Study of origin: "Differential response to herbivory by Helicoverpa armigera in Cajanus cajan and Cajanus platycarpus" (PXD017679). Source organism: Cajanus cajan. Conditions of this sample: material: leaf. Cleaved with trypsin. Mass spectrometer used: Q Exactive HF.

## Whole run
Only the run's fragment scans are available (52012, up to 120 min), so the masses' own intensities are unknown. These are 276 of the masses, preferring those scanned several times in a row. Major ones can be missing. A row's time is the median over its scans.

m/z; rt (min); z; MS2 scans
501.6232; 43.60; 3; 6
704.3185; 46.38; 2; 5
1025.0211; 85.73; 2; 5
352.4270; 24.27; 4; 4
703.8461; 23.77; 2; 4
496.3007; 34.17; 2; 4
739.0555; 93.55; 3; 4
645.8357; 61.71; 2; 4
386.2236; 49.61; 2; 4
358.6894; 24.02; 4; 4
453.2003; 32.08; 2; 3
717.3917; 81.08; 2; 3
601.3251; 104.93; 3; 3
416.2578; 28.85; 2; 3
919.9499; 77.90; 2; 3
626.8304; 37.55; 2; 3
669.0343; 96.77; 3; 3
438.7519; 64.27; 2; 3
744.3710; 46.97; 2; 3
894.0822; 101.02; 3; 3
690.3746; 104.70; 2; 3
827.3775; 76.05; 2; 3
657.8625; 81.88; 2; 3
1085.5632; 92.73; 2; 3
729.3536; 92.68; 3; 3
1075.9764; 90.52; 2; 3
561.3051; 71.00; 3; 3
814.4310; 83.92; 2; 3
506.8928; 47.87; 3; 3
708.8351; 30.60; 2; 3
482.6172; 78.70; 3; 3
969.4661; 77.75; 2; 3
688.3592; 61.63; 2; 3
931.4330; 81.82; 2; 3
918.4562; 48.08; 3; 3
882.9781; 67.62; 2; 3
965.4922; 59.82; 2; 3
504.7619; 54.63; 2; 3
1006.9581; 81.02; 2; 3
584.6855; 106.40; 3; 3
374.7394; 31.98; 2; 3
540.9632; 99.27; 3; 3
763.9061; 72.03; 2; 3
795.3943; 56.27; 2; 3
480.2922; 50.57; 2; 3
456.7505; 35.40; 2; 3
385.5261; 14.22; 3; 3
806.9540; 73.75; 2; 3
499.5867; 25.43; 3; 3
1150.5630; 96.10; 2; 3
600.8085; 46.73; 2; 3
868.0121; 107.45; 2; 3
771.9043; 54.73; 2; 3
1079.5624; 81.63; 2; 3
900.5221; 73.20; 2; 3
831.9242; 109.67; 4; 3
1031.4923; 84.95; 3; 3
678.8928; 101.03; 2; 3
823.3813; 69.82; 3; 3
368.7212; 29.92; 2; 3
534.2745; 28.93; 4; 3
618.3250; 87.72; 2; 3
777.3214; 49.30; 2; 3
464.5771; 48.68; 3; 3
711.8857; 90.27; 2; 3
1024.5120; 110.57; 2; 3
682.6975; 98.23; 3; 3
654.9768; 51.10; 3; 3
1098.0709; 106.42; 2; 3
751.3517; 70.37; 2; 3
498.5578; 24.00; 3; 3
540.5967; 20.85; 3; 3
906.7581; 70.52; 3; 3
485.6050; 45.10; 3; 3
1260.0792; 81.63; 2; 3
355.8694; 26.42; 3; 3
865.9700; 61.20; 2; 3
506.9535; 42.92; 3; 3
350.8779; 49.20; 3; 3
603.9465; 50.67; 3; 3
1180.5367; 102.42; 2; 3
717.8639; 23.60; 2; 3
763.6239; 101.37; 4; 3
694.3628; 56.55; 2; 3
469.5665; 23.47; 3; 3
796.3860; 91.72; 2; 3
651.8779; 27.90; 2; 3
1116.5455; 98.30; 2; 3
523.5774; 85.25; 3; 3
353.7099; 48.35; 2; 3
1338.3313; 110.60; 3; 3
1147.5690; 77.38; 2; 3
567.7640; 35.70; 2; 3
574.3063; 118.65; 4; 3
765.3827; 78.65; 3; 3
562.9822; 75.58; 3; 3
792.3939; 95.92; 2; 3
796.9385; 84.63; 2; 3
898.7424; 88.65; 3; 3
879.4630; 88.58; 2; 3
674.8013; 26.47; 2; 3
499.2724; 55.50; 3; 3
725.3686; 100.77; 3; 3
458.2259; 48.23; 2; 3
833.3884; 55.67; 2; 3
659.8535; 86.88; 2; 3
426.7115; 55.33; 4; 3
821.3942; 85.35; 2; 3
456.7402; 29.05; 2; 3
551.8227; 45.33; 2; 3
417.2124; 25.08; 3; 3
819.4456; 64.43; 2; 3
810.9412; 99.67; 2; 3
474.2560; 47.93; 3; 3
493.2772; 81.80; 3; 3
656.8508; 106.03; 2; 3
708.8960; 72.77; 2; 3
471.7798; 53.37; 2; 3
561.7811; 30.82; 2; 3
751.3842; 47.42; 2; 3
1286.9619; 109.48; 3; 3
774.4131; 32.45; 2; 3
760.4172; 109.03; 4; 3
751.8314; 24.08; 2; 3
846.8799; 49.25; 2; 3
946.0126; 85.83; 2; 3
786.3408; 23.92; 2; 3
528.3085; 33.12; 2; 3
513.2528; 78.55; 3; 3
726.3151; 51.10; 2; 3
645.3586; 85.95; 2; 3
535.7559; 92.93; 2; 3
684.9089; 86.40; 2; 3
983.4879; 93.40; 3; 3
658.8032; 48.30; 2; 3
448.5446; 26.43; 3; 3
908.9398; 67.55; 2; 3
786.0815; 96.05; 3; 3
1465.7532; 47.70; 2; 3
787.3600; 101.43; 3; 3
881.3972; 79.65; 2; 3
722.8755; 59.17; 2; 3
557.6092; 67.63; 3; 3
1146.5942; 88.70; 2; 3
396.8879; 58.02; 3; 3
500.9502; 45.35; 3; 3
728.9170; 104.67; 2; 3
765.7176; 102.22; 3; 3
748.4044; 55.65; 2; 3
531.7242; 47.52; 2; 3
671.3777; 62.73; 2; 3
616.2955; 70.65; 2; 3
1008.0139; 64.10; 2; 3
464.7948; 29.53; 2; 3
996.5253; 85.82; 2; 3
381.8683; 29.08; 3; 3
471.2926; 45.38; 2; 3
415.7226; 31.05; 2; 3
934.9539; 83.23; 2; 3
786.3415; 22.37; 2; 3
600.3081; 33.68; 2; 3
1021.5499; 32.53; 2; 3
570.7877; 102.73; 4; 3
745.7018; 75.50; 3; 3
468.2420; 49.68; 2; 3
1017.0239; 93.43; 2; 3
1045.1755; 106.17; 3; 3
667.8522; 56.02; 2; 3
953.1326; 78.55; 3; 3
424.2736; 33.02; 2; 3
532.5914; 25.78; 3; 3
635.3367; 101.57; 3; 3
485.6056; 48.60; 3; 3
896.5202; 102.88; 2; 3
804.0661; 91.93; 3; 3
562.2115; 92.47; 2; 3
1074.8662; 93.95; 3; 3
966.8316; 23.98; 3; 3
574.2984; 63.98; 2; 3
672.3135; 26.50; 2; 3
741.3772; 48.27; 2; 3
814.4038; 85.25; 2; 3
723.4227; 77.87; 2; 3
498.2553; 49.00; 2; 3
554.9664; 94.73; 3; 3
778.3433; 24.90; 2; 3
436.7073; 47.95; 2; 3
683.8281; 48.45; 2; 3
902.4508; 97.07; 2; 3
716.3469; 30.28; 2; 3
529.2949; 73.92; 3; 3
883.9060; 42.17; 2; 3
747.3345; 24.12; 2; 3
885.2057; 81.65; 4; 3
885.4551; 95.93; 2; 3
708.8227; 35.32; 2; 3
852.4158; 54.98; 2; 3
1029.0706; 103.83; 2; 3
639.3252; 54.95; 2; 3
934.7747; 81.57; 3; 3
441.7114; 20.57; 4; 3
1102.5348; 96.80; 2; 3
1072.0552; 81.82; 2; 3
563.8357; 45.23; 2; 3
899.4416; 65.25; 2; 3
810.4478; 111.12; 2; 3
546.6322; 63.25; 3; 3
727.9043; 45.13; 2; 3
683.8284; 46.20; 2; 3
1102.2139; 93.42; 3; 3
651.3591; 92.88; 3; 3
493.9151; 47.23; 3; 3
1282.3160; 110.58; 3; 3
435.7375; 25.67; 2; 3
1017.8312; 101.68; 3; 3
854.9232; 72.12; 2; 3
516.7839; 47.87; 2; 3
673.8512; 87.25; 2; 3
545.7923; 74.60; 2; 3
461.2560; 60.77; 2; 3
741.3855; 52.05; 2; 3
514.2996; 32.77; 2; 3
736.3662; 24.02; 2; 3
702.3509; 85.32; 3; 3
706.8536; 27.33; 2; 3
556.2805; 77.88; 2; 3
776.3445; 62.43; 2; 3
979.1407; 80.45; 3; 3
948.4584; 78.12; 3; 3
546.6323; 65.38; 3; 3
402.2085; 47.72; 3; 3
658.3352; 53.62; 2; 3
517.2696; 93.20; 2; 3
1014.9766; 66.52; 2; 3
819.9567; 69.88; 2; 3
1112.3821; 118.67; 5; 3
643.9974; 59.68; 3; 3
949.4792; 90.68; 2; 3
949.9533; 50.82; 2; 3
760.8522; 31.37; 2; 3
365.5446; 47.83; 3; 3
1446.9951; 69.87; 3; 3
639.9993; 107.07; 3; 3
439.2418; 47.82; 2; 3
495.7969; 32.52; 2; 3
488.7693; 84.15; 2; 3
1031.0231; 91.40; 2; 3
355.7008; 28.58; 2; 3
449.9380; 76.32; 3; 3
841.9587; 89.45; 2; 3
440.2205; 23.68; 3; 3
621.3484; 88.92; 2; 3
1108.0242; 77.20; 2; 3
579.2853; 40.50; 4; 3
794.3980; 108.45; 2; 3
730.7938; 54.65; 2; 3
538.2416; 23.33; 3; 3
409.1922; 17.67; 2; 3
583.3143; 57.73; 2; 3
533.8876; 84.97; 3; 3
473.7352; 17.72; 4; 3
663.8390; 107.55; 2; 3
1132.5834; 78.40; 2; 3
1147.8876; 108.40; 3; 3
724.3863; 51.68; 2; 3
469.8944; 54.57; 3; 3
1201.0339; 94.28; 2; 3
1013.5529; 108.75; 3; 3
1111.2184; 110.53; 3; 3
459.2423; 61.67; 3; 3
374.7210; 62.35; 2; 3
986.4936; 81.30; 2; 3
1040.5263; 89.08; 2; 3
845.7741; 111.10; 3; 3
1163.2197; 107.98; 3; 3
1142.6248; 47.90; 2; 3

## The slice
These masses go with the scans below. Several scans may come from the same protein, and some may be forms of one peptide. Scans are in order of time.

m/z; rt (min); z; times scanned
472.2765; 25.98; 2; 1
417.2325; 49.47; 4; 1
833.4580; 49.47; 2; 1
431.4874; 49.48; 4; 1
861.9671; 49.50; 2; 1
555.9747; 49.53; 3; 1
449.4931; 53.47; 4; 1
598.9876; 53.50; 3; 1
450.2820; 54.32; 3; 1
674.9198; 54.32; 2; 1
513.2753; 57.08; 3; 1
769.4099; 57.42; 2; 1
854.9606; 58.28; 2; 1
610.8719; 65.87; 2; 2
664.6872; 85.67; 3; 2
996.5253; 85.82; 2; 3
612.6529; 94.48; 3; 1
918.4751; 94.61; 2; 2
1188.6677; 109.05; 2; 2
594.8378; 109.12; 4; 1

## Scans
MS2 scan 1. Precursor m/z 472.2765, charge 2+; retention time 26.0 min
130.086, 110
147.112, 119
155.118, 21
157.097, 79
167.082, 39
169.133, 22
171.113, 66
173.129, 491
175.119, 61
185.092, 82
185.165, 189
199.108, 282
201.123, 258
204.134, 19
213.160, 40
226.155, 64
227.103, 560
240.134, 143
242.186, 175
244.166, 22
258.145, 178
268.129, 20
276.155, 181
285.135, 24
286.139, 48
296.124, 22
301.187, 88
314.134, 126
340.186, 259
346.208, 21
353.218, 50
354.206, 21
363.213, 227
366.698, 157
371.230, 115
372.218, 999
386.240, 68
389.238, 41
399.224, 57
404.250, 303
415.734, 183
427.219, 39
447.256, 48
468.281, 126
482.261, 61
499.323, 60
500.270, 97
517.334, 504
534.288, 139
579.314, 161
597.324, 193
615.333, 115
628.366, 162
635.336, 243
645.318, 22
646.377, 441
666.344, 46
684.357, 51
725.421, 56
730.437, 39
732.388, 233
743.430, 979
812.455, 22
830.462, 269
Fragment assignments:
y1 +K 147.112
y2 +E 276.155
y3 +K 404.250
y4 +I 517.334
y5 +E 646.377
y6 +P 743.430
y6++ 372.218
y7 +S 830.462
y7++ 415.734
b2 +IS 201.123
b4 +PE 427.219
b7++ +IKE 399.224
y1-NH3 130.086
y2-H2O 258.145
y3-H2O 386.240
y4-H2O 499.323
y5-H2O 628.366
y6-H2O 725.421
y6-H2O++ 363.213
y7-H2O 812.455
a2 173.129
internal SP-CO 157.097
internal SP-H2O 167.082
internal SP 185.092
internal PE-CO 199.108
internal PE 227.103
internal IK 242.186
internal SPE-H2O 296.124
internal SPE 314.134
internal PEI 340.186
internal EIK-H2O 353.218
internal EIK 371.230
internal PEIK 468.281
internal EIKE 500.270
internal PEIKE 597.324
Sequence: ISPEIKEK (prob. 99%)
From: Cytochrome f (petA, A0A1D8DAS4)

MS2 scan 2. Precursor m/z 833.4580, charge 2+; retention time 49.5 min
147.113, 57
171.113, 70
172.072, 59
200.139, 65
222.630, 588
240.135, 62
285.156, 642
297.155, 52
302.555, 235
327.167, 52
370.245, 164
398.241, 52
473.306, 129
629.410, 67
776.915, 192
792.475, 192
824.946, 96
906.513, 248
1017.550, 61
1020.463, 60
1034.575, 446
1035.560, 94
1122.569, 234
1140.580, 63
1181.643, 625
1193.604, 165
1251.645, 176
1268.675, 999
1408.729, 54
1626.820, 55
Fragment assignments:
y1 +K 147.113
y4 +PTK 473.306
y5 +R 629.410
y6 +Y 792.475
y7 +N 906.513
y8 +Q 1034.575
y9 +F 1181.643
y10 +S 1268.675
y13++ +GNL 776.915
b2 +IG 171.113
b3 +N 285.156
b4 +L 398.241
b10 1193.604
y8-NH3 1017.550
y10-NH3 1251.645
a4 370.245
p-NH3++ 824.946
internal GN 172.072
Sequence: IGNLSFQNYRPTKK (prob. 99%)
From: Cytochrome f (petA, A0A1D8DAS4)

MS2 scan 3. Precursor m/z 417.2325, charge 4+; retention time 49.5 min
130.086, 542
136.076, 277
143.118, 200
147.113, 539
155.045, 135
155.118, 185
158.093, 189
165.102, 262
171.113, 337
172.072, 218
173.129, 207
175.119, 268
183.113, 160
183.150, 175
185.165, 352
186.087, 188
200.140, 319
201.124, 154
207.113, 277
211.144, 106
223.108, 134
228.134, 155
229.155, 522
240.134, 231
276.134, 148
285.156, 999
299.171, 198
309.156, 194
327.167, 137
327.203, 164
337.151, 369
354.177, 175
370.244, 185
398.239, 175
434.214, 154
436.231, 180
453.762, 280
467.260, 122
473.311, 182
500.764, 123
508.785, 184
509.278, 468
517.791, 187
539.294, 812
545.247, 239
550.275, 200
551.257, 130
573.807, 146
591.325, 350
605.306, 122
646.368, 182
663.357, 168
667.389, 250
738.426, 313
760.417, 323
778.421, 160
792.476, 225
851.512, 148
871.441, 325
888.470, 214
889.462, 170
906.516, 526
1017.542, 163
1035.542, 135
Same neutral mass as scan 2, in a different charge state and at about the same time. Recurring here: scan 2's b2, b3, b4, y1, y4, y6 and y7.
Fragment assignments:
y1 +K 147.113
y4 +PTK 473.311
y6 +YR 792.476
y7 +N 906.516
y7++ 453.762
y8++ +Q 517.791
y9++ +F 591.325
b2 +IG 171.113
b3 +N 285.156
b4 +L 398.239
y1-NH3 130.086
y8-NH3 1017.542
y8-H2O++ 508.785
y8-NH3++ 509.278
b5-H2O 467.260
a2 143.118
a4 370.244
internal PTK 327.203
internal NYR 434.214
immonium Y 136.076
Sequence: IGNLSFQNYRPTKK (prob. 99%)
From: Cytochrome f (petA, A0A1D8DAS4)

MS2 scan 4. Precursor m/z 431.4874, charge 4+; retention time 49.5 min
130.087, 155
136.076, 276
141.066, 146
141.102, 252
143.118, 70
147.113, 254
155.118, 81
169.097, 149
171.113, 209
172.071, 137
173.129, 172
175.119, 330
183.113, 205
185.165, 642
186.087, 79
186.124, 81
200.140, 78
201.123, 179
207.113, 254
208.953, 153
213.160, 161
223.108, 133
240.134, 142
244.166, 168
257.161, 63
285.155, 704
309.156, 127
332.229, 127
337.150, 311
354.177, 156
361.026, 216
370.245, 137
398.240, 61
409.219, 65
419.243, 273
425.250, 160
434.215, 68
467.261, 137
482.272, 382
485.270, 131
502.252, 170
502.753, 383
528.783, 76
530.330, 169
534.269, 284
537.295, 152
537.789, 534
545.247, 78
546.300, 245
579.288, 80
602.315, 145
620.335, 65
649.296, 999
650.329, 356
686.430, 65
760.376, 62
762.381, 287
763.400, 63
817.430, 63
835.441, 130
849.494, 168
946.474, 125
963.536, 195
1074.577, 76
Relative to scan 2, this peptide measures about 57.02 Da heavier. The peaks in common include that scan's b2, b3, b4 and y1. Moved by the same mass: scan 2's y4 to 530.330, y5 to 686.430, y6 to 849.494, y7 to 963.536.
Fragment assignments:
y1 +K 147.113
y2 +K[Carbamidomethyl] 332.229
y4 +PT 530.330
y5 +R 686.430
y6 +Y 849.494
y6++ 425.250
y7 +N 963.536
y7++ 482.272
y8++ +Q 546.300
b2 +IG 171.113
b3 +N 285.155
b4 +L 398.240
b5 +S 485.270
y1-NH3 130.087
y8-NH3 1074.577
y8-NH3++ 537.789
b5-H2O 467.261
a2 143.118
a3 257.161
a4 370.245
internal NYR 434.215
immonium Y 136.076
Sequence: IGNLSFQNYRPTK[Carbamidomethyl]K (prob. 90%)
From: Cytochrome f (petA, A0A1D8DAS4)

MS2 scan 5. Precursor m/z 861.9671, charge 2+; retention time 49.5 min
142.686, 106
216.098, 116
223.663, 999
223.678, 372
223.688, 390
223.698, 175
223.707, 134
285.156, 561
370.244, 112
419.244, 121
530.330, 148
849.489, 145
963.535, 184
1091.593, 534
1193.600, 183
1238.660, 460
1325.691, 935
The same neutral mass as scan 4, in a different charge state and at about the same time. Shared peaks include that scan's b3, y4, y6 and y7.
Fragment assignments:
y4 530.330
y6 +YR 849.489
y7 +N 963.535
y8 +Q 1091.593
y9 +F 1238.660
y10 +S 1325.691
b3 +IGN 285.156
b10 1193.600
Sequence: IGNLSFQNYRPTK[Carbamidomethyl]K (prob. 70%)
From: Cytochrome f (petA, A0A1D8DAS4), if the peptide is right

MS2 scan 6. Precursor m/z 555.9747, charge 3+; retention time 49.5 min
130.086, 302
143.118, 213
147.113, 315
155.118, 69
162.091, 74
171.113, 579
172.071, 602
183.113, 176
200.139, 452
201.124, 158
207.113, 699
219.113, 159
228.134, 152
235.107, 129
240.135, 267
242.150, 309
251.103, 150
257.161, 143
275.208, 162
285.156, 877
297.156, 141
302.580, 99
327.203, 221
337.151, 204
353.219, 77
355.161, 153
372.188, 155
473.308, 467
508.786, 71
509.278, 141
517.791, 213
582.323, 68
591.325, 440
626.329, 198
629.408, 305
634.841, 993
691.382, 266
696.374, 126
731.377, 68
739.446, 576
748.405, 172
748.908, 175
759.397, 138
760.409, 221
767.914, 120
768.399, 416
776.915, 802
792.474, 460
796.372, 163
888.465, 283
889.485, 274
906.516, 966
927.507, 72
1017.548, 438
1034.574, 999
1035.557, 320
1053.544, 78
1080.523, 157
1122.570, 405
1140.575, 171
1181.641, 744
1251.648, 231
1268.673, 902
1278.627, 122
The same neutral mass as scan 2, at another charge and at about the same time. Shared peaks include scan 2's y4, y5, y6, y7, y8, y9, y10 and y13++.
Fragment assignments:
y1 +K 147.113
y2 +K 275.208
y4 +PT 473.308
y5 +R 629.408
y6 +Y 792.474
y7 +N 906.516
y8 +Q 1034.574
y8++ 517.791
y9 +F 1181.641
y9++ 591.325
y10 +S 1268.673
y10++ 634.841
y11++ +L 691.382
y12++ +N 748.405
y13++ +G 776.915
b2 +IG 171.113
b3 +N 285.156
y1-NH3 130.086
y7-NH3 889.485
y8-NH3 1017.548
y8-H2O++ 508.786
y8-NH3++ 509.278
y9-H2O++ 582.323
y10-NH3 1251.648
y10-NH3++ 626.329
y13-H2O++ 767.914
y13-NH3++ 768.399
a2 143.118
a3 257.161
internal GN 172.071
internal LS-H2O 183.113
internal NL-CO 200.139
internal LS 201.124
internal SF-CO 207.113
internal NL 228.134
internal SF 235.107
internal PTK 327.203
internal GNLS 372.188
y12++ isotope 748.908
Sequence: IGNLSFQNYRPTKK (prob. 99%)
From: Cytochrome f (petA, A0A1D8DAS4)

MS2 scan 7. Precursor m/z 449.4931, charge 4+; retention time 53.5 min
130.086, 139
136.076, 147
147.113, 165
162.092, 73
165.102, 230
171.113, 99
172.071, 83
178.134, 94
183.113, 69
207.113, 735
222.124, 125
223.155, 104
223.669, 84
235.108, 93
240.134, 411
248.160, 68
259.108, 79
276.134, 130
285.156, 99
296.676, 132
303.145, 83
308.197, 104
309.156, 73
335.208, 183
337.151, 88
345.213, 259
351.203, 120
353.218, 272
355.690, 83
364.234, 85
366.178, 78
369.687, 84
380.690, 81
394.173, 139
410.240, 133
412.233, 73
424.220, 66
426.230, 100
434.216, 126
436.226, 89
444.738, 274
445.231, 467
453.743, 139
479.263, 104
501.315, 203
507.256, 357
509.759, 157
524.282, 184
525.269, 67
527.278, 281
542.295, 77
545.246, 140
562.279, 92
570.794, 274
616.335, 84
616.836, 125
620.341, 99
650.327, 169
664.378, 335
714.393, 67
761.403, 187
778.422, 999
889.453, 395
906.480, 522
Fragment assignments:
y1 +K 147.113
y2 +T 248.160
y3 +P 345.213
y4 +R 501.315
y5 +Y 664.378
y6 +N 778.422
y7 +Q 906.480
y7++ 453.743
y8++ +F 527.278
y9++ +S 570.794
b5 542.295
y1-NH3 130.086
y7-NH3 889.453
y7-H2O++ 444.738
y9-NH3++ 562.279
b2-H2O 240.134
b3-H2O 353.218
b4-H2O 410.240
b5-H2O 524.282
b5-NH3 525.269
internal IG 171.113
internal GN 172.071
internal SF-CO 207.113
internal SF 235.108
internal FQ 276.134
internal IGN 285.156
internal NYR 434.216
immonium Y 136.076
Sequence: EKIGNLSFQNYRPTK (prob. 99%)
From: Cytochrome f (petA, A0A1D8DAS4)

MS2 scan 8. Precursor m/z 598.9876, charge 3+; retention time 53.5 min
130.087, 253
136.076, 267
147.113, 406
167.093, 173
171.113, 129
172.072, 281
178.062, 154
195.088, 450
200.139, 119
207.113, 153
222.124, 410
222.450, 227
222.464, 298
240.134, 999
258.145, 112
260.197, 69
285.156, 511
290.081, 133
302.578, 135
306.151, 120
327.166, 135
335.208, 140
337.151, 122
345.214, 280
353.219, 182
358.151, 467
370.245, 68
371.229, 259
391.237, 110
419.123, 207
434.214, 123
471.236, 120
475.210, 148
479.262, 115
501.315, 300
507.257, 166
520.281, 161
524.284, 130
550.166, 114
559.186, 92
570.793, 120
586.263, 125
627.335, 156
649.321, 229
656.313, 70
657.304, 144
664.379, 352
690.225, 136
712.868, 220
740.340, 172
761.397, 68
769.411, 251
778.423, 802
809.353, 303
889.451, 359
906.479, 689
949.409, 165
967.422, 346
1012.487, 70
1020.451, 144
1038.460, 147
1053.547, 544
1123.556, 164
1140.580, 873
The same neutral mass as scan 7, at another charge and at about the same time. Shared peaks include scan 7's y1, y3, y4, y5, y6, y7 and y9++.
Fragment assignments:
y1 +K 147.113
y3 +PT 345.214
y4 +R 501.315
y5 +Y 664.379
y6 +N 778.423
y7 +Q 906.479
y8 +F 1053.547
y9 +S 1140.580
y9++ 570.793
y10++ +L 627.335
y12++ +GN 712.868
y13++ +I 769.411
b2 +EK 258.145
b3 +I 371.229
y1-NH3 130.087
y6-NH3 761.397
y7-NH3 889.451
y9-NH3 1123.556
b2-H2O 240.134
b3-H2O 353.219
b5-H2O 524.284
internal IG 171.113
internal GN 172.072
internal IGN 285.156
internal NYR 434.214
immonium Y 136.076
Sequence: EKIGNLSFQNYRPTK (prob. 99%)
From: Cytochrome f (petA, A0A1D8DAS4)
Probable second peptide in the scan: GHYLNATAGTC[Carbamidomethyl]EEMIK/3 at m/z 598.94, with b2 195.088, y2 260.197, b3 358.151, y3 391.237, b4 471.236, y4 520.281, y5 649.321, b6 656.313, y6 809.353, y8 967.422, y9 1038.460

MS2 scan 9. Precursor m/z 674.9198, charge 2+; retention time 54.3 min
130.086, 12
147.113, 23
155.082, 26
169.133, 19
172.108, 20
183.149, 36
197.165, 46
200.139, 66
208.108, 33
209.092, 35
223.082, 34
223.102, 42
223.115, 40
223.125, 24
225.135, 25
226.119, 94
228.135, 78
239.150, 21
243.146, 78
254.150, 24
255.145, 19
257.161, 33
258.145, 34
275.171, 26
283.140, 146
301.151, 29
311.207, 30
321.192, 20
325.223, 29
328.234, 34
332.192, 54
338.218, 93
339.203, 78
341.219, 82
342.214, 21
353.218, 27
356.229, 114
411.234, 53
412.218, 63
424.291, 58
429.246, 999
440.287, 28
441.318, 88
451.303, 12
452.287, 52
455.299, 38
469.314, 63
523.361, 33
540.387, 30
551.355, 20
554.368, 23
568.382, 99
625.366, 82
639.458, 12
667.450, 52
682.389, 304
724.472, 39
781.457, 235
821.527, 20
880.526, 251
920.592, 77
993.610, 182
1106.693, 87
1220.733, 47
Fragment assignments:
y1 +K 147.113
y2 +Q 275.171
y3 +G 332.192
y4 +P 429.246
y6 +PV 625.366
y7 +G 682.389
y8 +V 781.457
y9 +V 880.526
y10 +I 993.610
y11 +I 1106.693
y12 +N 1220.733
b2 +KN 243.146
b3 +I 356.229
b4 +I 469.314
b5 +V 568.382
b6 +V 667.450
b7 +G 724.472
b8 +P 821.527
b9 +V 920.592
y1-NH3 130.086
y2-H2O 257.161
y2-NH3 258.145
y4-H2O 411.234
y4-NH3 412.218
b2-H2O 225.135
b2-NH3 226.119
b3-H2O 338.218
b3-NH3 339.203
b4-H2O 451.303
b4-NH3 452.287
b5-NH3 551.355
b6-H2O++ 325.223
a3 328.234
a4 441.318
a5 540.387
a6 639.458
internal GP 155.082
internal NI-CO 200.139
internal NI 228.135
internal VGP 254.150
internal PGQ 283.140
internal NII 341.219
internal VVGP 353.218
internal NIIV 440.287
Sequence: KNIIVVGPVPGQK (prob. 99%)
From: Cytochrome f (petA, A0A1D8DAS4)

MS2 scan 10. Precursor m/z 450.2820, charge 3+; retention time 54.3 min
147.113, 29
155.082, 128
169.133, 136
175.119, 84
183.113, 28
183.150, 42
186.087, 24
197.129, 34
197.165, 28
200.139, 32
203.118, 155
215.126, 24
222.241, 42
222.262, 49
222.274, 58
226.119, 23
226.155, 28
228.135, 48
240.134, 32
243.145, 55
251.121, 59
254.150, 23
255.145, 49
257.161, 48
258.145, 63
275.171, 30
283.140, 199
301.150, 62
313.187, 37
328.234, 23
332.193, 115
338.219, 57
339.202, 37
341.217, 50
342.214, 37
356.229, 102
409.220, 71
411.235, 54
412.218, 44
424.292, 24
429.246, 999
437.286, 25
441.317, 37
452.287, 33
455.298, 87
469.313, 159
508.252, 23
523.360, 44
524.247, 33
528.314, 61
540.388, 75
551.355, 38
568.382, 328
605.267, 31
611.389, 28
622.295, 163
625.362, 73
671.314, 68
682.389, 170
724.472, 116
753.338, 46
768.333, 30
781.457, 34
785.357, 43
The same neutral mass as scan 9, at another charge and at about the same time. The peaks in common include scan 9's b7, y1, y2, y3, y4, y6, y7 and y8.
Fragment assignments:
y1 +K 147.113
y2 +Q 275.171
y3 +G 332.193
y4 +P 429.246
y4++ 215.126
y5 +V 528.314
y6 +P 625.362
y6++ 313.187
y7 +G 682.389
y8 +V 781.457
b2 +KN 243.145
b3 +I 356.229
b4 +I 469.313
b5 +V 568.382
b7 +VG 724.472
y2-H2O 257.161
y2-NH3 258.145
y4-H2O 411.235
y4-NH3 412.218
b2-NH3 226.119
b3-H2O 338.219
b3-NH3 339.202
b4-NH3 452.287
b4-H2O++ 226.155
b5-NH3 551.355
a3 328.234
a4 441.317
a5 540.388
internal GP 155.082
internal PV-CO 169.133
internal GQ 186.087
internal PV 197.129
internal NI-CO 200.139
internal NI 228.135
internal VGP 254.150
internal PGQ 283.140
internal NII 341.217
Sequence: KNIIVVGPVPGQK (prob. 99%)
From: Cytochrome f (petA, A0A1D8DAS4)

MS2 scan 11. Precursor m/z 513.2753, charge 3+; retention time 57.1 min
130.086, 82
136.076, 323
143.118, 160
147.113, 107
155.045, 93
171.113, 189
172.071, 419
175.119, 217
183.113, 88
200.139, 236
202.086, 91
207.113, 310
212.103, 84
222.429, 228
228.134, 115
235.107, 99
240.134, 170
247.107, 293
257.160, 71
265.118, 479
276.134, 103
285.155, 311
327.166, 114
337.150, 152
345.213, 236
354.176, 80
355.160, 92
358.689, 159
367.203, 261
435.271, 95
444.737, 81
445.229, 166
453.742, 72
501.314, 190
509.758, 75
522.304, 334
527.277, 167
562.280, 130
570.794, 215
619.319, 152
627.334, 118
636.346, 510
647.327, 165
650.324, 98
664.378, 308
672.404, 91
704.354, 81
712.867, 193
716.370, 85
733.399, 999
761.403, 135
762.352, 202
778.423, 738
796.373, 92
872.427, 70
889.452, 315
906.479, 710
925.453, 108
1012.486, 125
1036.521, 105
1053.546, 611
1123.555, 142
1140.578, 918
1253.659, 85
Compared with scan 3, the neutral mass is about 128.10 Da lighter. Shared peaks include scan 3's b2, b3 and y1. Shifted by that mass, divided by the ion's charge: scan 3's y4 to 345.213 (y3 here), y6 to 664.378 (y5 here), y7 to 778.423 (y6 here), y8++ to 453.742 (y7++ here), y9++ to 527.277 (y8++ here).
Fragment assignments:
y1 +K 147.113
y3 +PT 345.213
y4 +R 501.314
y5 +Y 664.378
y6 +N 778.423
y7 +Q 906.479
y7++ 453.742
y8 +F 1053.546
y8++ 527.277
y9 +S 1140.578
y9++ 570.794
y10 +L 1253.659
y10++ 627.334
y12++ +GN 712.867
b2 +IG 171.113
b3 +N 285.155
y1-NH3 130.086
y7-NH3 889.452
y7-H2O++ 444.737
y7-NH3++ 445.229
y8-NH3 1036.521
y9-NH3 1123.555
y9-NH3++ 562.280
y12-NH3++ 704.354
a2 143.118
a3 257.160
internal GN 172.071
internal NL-CO 200.139
internal SF-CO 207.113
internal NL 228.134
internal SF 235.107
internal FQ 276.134
immonium Y 136.076
Sequence: IGNLSFQNYRPTK (prob. 99%)
From: Cytochrome f (petA, A0A1D8DAS4)
Probable second peptide in the scan: EYPNSFIR/2 at m/z 513.26, with y1 175.119, y3 435.271, y4 522.304, y5 636.346, y6 733.399

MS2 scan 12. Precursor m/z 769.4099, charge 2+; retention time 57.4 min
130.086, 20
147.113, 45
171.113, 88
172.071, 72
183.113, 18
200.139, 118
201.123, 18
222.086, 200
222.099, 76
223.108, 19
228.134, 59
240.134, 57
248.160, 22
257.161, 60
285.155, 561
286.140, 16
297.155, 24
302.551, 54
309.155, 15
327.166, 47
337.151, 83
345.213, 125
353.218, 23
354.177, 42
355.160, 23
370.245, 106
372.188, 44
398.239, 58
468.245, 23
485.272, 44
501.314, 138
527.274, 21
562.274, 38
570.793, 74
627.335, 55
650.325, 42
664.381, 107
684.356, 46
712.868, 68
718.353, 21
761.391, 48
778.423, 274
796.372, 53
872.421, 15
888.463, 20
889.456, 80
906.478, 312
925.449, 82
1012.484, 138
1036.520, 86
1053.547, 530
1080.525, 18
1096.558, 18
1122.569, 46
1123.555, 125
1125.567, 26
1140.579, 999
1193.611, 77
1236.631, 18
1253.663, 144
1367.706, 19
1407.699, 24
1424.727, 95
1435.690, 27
Same neutral mass as scan 11, at another charge and at about the same time. Recurring here: scan 11's y7, y8, y8++, y9, y9++, y10, y10++ and y12++.
Fragment assignments:
y1 +K 147.113
y2 +T 248.160
y3 +P 345.213
y4 +R 501.314
y5 +Y 664.381
y6 +N 778.423
y7 +Q 906.478
y8 +F 1053.547
y8++ 527.274
y9 +S 1140.579
y9++ 570.793
y10 +L 1253.663
y10++ 627.335
y11 +N 1367.706
y11++ 684.356
y12 +G 1424.727
y12++ 712.868
b2 +IG 171.113
b3 +N 285.155
b4 +L 398.239
b5 +S 485.272
b10 1193.611
y1-NH3 130.086
y6-NH3 761.391
y7-H2O 888.463
y7-NH3 889.456
y8-NH3 1036.520
y9-H2O 1122.569
y9-NH3 1123.555
y9-NH3++ 562.274
y10-NH3 1236.631
y12-NH3 1407.699
b5-NH3 468.245
a3 257.161
a4 370.245
internal GN 172.071
internal LS-H2O 183.113
internal NL-CO 200.139
internal LS 201.123
internal NL 228.134
internal GNLS 372.188
Sequence: IGNLSFQNYRPTK (prob. 99%)
From: Cytochrome f (petA, A0A1D8DAS4)

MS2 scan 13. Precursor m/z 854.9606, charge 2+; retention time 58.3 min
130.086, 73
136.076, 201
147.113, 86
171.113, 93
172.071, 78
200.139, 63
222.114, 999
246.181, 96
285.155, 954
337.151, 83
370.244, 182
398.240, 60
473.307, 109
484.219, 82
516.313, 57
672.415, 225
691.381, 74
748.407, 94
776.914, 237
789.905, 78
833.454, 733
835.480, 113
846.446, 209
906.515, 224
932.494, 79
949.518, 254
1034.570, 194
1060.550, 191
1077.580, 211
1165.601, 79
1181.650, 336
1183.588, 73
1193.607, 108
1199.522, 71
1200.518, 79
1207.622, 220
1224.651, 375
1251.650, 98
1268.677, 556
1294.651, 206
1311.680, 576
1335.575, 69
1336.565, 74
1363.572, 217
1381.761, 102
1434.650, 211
Relative to scan 4, the neutral mass is about 14.01 Da lighter. The peaks in common include that scan's b2, b3, b4 and y1. Shifted by that mass: that scan's y4 to 516.313, y5 to 672.415, y6 to 835.480, y7 to 949.518.
Fragment assignments:
y1 +K 147.113
y4 +PTK[Carbamyl] 516.313
y5 +R 672.415
y6 +Y 835.480
y7 +N 949.518
y8 +Q 1077.580
y9 +F 1224.651
y10 +S 1311.680
b2 +IG 171.113
b3 +N 285.155
b4 +L 398.240
b10 1193.607
y1-NH3 130.086
y7-NH3 932.494
y8-NH3 1060.550
y9-NH3 1207.622
y10-NH3 1294.651
y13-NH3++ 789.905
a4 370.244
p-NH3++ 846.446
internal GN 172.071
immonium Y 136.076
Sequence: IGNLSFQNYRPTK[Carbamyl]K (prob. 90%)
From: Cytochrome f (petA, A0A1D8DAS4)

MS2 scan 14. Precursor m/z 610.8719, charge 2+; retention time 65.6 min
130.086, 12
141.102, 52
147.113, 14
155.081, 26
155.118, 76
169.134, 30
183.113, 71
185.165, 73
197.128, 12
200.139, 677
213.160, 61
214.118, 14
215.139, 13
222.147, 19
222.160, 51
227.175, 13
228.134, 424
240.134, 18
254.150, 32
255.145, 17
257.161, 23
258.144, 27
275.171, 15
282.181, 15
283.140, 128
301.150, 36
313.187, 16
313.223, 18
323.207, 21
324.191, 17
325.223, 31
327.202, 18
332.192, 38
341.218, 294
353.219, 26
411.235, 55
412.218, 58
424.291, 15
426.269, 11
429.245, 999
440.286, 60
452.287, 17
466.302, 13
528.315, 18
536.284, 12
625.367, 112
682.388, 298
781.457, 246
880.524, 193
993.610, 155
Compared with scan 10, the neutral mass is about 128.09 Da lighter. Shared peaks include that scan's y2, y3, y4, y5, y6, y6++, y7 and y8. Shifted by that mass: that scan's b3 to 228.134 (b2 here), b4 to 341.218 (b3 here), b5 to 440.286 (b4 here).
Fragment assignments:
y1 +K 147.113
y2 +Q 275.171
y3 +G 332.192
y4 +P 429.245
y5 +V 528.315
y6 +P 625.367
y6++ 313.187
y7 +G 682.388
y8 +V 781.457
y9 +V 880.524
y10 +I 993.610
b2 +NI 228.134
b3 +I 341.218
b4 +V 440.286
y1-NH3 130.086
y2-H2O 257.161
y2-NH3 258.144
y4-H2O 411.235
y4-NH3 412.218
b3-H2O 323.207
b3-NH3 324.191
a2 200.139
a3 313.223
internal GP 155.081
internal PV-CO 169.134
internal IV-CO 185.165
internal PV 197.128
internal IV 213.160
internal II 227.175
internal VGP 254.150
internal PGQ 283.140
internal VVGP 353.219
Sequence: NIIVVGPVPGQK (prob. 99%)
From: Cytochrome f (petA, A0A1D8DAS4)

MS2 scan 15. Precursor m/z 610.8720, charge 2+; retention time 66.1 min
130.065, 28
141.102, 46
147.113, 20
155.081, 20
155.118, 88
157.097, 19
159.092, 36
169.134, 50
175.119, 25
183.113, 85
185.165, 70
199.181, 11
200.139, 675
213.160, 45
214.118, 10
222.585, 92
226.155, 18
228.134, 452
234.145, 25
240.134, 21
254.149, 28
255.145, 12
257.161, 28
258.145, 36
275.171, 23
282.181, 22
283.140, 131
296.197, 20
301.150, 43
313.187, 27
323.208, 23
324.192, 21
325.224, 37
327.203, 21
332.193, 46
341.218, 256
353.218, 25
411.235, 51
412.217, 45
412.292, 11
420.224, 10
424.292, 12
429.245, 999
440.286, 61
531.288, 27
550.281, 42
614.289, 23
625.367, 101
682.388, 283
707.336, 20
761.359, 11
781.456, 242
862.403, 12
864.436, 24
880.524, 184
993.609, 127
Same precursor as scan 14. Recurring here: that scan's y3, y4, y6, y6++, y7, y8, y9 and y10.
Fragment assignments:
y1 +K 147.113
y2 +Q 275.171
y3 +G 332.193
y4 +P 429.245
y6 +PV 625.367
y6++ 313.187
y7 +G 682.388
y8 +V 781.456
y9 +V 880.524
y10 +I 993.609
b2 +NI 228.134
b3 +I 341.218
b4 +V 440.286
y2-H2O 257.161
y2-NH3 258.145
y4-H2O 411.235
y4-NH3 412.217
b3-H2O 323.208
b3-NH3 324.192
a2 200.139
a4 412.292
internal GP 155.081
internal VG 157.097
internal IV-CO 185.165
internal IV 213.160
internal VGP 254.149
internal PGQ 283.140
internal VVGP 353.218
Sequence: NIIVVGPVPGQK (prob. 99%)
From: Cytochrome f (petA, A0A1D8DAS4)

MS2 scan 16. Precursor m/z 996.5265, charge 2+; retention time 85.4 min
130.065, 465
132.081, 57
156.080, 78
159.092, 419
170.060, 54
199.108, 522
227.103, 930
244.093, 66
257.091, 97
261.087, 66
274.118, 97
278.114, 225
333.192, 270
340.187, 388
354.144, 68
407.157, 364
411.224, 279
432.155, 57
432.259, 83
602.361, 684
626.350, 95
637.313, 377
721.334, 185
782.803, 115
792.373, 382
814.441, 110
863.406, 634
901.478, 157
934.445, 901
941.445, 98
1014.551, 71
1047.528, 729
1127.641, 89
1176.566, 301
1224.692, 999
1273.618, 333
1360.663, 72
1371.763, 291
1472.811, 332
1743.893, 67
Fragment assignments:
y5 602.361
y7 +PD 814.441
y8 +S 901.478
y9 +L 1014.551
y10 +I 1127.641
y11 +P 1224.692
y12 +F 1371.763
y13 +T 1472.811
b2 +YN 278.114
b3 +E 407.157
b2-NH3 261.087
Sequence: YNEITFPILSPDPTTKR (prob. 99%)
From: Cytochrome f (petA, A0A1D8DAS4)

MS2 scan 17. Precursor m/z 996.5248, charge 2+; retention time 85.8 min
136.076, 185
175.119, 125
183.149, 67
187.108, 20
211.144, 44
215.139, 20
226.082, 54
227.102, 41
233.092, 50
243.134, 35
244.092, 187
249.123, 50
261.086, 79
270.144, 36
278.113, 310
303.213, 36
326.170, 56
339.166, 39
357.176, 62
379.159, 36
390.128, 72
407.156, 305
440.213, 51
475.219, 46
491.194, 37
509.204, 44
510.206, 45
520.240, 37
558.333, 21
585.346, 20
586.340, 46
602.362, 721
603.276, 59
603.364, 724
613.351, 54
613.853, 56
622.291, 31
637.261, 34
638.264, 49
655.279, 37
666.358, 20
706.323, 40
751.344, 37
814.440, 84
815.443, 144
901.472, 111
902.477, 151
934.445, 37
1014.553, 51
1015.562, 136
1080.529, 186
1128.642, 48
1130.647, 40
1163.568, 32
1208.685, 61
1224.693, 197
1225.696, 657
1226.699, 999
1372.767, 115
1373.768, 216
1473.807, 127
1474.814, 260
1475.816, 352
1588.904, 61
Same precursor as scan 16 and at about the same time. Shared peaks include scan 16's b2, b3, y5, y7, y8, y9 and y11.
Fragment assignments:
y1 +R 175.119
y2 +K 303.213
y5 +PTT 602.362
y7 +PD 814.440
y8 +S 901.472
y9 +L 1014.553
y11 +PI 1224.693
b2 +YN 278.113
b3 +E 407.156
b4 +I 520.240
b2-NH3 261.086
b3-NH3 390.128
b5-H2O 603.276
a3 379.159
internal NEI-H2O 339.166
internal NEI 357.176
immonium Y 136.076
Sequence: YNEITFPILSPDPTTKR (prob. 99%)
From: Cytochrome f (petA, A0A1D8DAS4)

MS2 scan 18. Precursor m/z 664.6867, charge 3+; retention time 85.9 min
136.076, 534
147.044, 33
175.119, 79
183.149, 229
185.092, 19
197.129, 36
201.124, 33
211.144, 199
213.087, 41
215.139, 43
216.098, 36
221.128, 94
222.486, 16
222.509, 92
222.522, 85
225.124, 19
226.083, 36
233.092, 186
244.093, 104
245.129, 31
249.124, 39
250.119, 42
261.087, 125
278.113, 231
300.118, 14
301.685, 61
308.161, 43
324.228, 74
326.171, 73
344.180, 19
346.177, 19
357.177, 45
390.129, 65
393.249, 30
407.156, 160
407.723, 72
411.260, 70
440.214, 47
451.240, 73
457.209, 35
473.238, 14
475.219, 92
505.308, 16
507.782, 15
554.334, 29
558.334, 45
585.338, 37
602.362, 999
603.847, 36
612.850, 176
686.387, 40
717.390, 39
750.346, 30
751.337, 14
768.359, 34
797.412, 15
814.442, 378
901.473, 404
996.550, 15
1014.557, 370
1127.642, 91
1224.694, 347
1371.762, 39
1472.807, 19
Same neutral mass as scan 16, in a different charge state. The peaks in common include scan 16's y5, y7, y8, y9, y10, y11, y12 and y13.
Fragment assignments:
y1 +R 175.119
y4 +TTK 505.308
y5 +P 602.362
y5++ 301.685
y6 +D 717.390
y7 +P 814.442
y7++ 407.723
y8 +S 901.473
y8++ 451.240
y9 +L 1014.557
y9++ 507.782
y10 +I 1127.642
y11 +P 1224.694
y11++ 612.850
y12 +F 1371.762
y12++ 686.387
y13 +T 1472.807
b2 +YN 278.113
b3 +E 407.156
b6 +ITF 768.359
y5-NH3 585.338
y7-NH3 797.412
y9-H2O 996.550
y11-H2O++ 603.847
b2-NH3 261.087
b3-NH3 390.129
b6-H2O 750.346
a2 250.119
internal PI-CO 183.149
internal SP 185.092
internal IT-H2O 197.129
internal LS 201.124
internal PI 211.144
internal PD 213.087
internal IT 215.139
internal NE-CO 216.098
internal TF-CO 221.128
internal NE-H2O 226.083
internal NE 244.093
internal FP 245.129
internal TF 249.124
internal SPD 300.118
internal PIL 324.228
internal EIT-H2O 326.171
internal EIT 344.180
internal TFP 346.177
internal NEI 357.177
internal PILS 411.260
immonium Y 136.076
Sequence: YNEITFPILSPDPTTKR (prob. 99%)
From: Cytochrome f (petA, A0A1D8DAS4)

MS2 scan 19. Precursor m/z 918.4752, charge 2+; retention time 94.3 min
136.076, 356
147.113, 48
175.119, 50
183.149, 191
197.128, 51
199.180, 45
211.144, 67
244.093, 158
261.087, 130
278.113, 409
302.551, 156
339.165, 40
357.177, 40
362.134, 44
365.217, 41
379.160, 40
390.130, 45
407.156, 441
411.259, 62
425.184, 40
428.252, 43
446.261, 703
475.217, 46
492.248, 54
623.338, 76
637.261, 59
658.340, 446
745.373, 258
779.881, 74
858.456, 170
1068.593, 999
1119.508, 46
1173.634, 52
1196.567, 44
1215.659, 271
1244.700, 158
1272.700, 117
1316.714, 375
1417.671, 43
Relative to scan 17, the neutral mass is about 156.10 Da lighter. The peaks in common include scan 17's b2 and b3. Moved by the same mass: that scan's y2 to 147.113 (y1 here), y5 to 446.261 (y4 here), y7 to 658.340 (y6 here), y8 to 745.373 (y7 here), y9 to 858.456 (y8 here).
Fragment assignments:
y1 +K 147.113
y4 +PTT 446.261
y6 +PD 658.340
y7 +S 745.373
y8 +L 858.456
y10 +PI 1068.593
y11 +F 1215.659
y12 +T 1316.714
b2 +YN 278.113
b3 +E 407.156
y4-H2O 428.252
b2-NH3 261.087
b3-NH3 390.130
a3 379.160
internal PI-CO 183.149
internal PI 211.144
internal NE 244.093
internal NEI-H2O 339.165
internal NEI 357.177
internal PILS 411.259
internal PILSPD 623.338
immonium Y 136.076
Sequence: YNEITFPILSPDPTTK (prob. 99%)
From: Cytochrome f (petA, A0A1D8DAS4)

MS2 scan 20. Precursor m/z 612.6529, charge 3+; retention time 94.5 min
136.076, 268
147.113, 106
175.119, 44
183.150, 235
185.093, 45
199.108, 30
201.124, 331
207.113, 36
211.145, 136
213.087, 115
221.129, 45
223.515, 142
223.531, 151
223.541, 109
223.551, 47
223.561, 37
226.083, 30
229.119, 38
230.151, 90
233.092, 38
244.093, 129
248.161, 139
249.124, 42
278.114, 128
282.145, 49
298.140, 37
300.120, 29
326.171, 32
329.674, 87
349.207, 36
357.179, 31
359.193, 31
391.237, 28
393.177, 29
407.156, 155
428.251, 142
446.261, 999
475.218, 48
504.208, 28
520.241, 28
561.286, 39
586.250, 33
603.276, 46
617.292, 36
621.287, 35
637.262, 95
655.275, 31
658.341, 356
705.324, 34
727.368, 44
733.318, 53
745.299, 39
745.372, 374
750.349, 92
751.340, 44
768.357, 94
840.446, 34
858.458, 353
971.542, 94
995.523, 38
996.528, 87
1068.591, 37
The same neutral mass as scan 19, in a different charge state and at about the same time. The peaks in common include that scan's b2, b3, y1, y4, y6, y7, y8 and y10.
Fragment assignments:
y1 +K 147.113
y2 +T 248.161
y3 +T 349.207
y4 +P 446.261
y5 +D 561.286
y6 +P 658.341
y6++ 329.674
y7 +S 745.372
y8 +L 858.458
y9 +I 971.542
y10 +P 1068.591
b2 +YN 278.114
b3 +E 407.156
b4 +I 520.241
b5 +T 621.287
b6 +F 768.357
y2-H2O 230.151
y4-H2O 428.251
y7-H2O 727.368
y8-H2O 840.446
b5-H2O 603.276
b6-H2O 750.349
internal PI-CO 183.150
internal SP 185.093
internal PT 199.108
internal LS 201.124
internal PI 211.145
internal PD 213.087
internal TF-CO 221.129
internal NE-H2O 226.083
internal NE 244.093
internal TF 249.124
internal SPD 300.120
internal NEI 357.179
immonium Y 136.076
Sequence: YNEITFPILSPDPTTK (prob. 99%)
From: Cytochrome f (petA, A0A1D8DAS4)

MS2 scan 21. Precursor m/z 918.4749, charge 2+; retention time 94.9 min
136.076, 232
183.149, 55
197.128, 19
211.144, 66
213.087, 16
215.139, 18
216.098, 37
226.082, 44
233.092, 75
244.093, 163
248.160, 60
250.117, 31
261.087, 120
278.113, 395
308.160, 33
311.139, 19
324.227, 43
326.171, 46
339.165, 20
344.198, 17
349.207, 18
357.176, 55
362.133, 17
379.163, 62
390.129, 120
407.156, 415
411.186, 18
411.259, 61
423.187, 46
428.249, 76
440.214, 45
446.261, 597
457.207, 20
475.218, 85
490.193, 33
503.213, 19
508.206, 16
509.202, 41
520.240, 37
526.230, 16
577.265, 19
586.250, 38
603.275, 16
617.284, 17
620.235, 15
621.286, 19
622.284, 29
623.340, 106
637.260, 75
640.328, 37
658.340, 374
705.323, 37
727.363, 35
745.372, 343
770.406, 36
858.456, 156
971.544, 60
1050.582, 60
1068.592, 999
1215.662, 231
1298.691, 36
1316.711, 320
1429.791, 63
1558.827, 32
The same precursor as scan 19. The peaks in common include scan 19's b3, y4, y6, y7, y8, y10, y11 and y12.
Fragment assignments:
y2 +TK 248.160
y3 +T 349.207
y4 +P 446.261
y6 +PD 658.340
y7 +S 745.372
y8 +L 858.456
y9 +I 971.544
y10 +P 1068.592
y11 +F 1215.662
y12 +T 1316.711
y13 +I 1429.791
y14 +E 1558.827
b2 +YN 278.113
b3 +E 407.156
b4 +I 520.240
b5 +T 621.286
y4-H2O 428.249
y6-H2O 640.328
y7-H2O 727.363
y10-H2O 1050.582
y12-H2O 1298.691
b2-NH3 261.087
b3-NH3 390.129
b4-NH3 503.213
b5-H2O 603.275
a2 250.117
a3 379.163
internal PI-CO 183.149
internal IT-H2O 197.128
internal PI 211.144
internal PD 213.087
internal IT 215.139
internal NE-CO 216.098
internal NE-H2O 226.082
internal NE 244.093
internal PIL 324.227
internal NEI-H2O 339.165
internal NEI 357.176
internal PDPT 411.186
internal PILS 411.259
internal PILSPD 623.340
immonium Y 136.076
Sequence: YNEITFPILSPDPTTK (prob. 99%)
From: Cytochrome f (petA, A0A1D8DAS4)

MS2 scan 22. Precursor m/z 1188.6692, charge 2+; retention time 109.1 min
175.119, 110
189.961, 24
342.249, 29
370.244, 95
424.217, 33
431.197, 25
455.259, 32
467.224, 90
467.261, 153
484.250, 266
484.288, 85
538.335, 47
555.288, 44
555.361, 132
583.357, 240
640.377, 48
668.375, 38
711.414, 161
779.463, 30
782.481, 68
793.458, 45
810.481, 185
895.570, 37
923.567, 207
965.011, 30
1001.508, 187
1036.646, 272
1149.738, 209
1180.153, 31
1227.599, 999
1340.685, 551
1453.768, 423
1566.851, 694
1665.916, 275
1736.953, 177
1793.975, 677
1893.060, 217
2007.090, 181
Fragment assignments:
y1 +R 175.119
y4 +PPD 484.250
y5 +A 555.288
y6 +L 668.375
y9 +GFE 1001.508
y11 +PE 1227.599
y12 +L 1340.685
y13 +I 1453.768
y14 +L 1566.851
y15 +V 1665.916
y16 +A 1736.953
y17 +G 1793.975
y19 +NV 2007.090
b4 370.244
b5 +N 484.288
b6 +V 583.357
b7 +G 640.377
b8 +A 711.414
b9 +V 810.481
b10 +L 923.567
b11 +I 1036.646
b12 +L 1149.738
y4-NH3 467.224
b5-NH3 467.261
b9-NH3 793.458
a4 342.249
a6 555.361
a10 895.570
p-NH3++ 1180.153
Sequence: KGALNVGAVLILPEGFELAPPDR (prob. 99%)
From: Cytochrome f (petA, A0A1D8DAS4)

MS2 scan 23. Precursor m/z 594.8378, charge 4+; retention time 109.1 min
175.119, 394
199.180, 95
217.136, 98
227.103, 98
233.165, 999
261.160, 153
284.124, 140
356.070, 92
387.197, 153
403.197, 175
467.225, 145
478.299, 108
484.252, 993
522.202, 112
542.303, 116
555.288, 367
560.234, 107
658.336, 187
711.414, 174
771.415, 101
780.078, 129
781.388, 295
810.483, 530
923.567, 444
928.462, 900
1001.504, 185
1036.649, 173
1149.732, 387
The same neutral mass as scan 22, at another charge and at about the same time. Shared peaks include scan 22's b9, b10, b11, b12, y1, y4, y5 and y9.
Fragment assignments:
y1 +R 175.119
y3 +PD 387.197
y4 +P 484.252
y5 +A 555.288
y9 1001.504
b8 711.414
b9 +V 810.483
b10 +L 923.567
b11 +I 1036.649
b12 +L 1149.732
y4-NH3 467.225
internal PE 227.103
internal PEG 284.124
internal PEGFE 560.234
Sequence: KGALNVGAVLILPEGFELAPPDR (prob. 90%)
From: Cytochrome f (petA, A0A1D8DAS4)

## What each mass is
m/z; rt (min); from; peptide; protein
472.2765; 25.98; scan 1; ISPEIKEK; petA
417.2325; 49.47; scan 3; IGNLSFQNYRPTKK; petA
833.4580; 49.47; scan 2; IGNLSFQNYRPTKK; petA
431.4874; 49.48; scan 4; IGNLSFQNYRPTK[Carbamidomethyl]K; petA
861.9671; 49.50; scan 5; IGNLSFQNYRPTK[Carbamidomethyl]K (uncertain); petA, if the peptide is right
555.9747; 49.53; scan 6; IGNLSFQNYRPTKK; petA
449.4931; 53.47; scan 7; EKIGNLSFQNYRPTK; petA
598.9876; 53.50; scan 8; EKIGNLSFQNYRPTK; petA
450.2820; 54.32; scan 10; KNIIVVGPVPGQK; petA
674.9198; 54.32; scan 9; KNIIVVGPVPGQK; petA
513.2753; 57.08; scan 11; IGNLSFQNYRPTK; petA
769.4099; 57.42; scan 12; IGNLSFQNYRPTK; petA
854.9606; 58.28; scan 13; IGNLSFQNYRPTK[Carbamyl]K; petA
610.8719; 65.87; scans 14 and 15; NIIVVGPVPGQK; petA
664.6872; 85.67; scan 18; YNEITFPILSPDPTTKR; petA
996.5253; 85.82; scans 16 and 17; YNEITFPILSPDPTTKR; petA
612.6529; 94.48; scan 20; YNEITFPILSPDPTTK; petA
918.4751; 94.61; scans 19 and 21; YNEITFPILSPDPTTK; petA
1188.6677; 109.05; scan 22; KGALNVGAVLILPEGFELAPPDR; petA
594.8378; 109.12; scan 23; KGALNVGAVLILPEGFELAPPDR; petA

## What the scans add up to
- Scans 1, 2, 3, 4, 6, 7, 8, 9, 10, 11, 12, 13, 14, 15, 16, 17, 18, 19, 20, 21, 22 and 23: 9 peptides of Cytochrome f (petA, A0A1D8DAS4). These scans cover residues 101-174 of its 320 residues. Scan 5 may belong here too.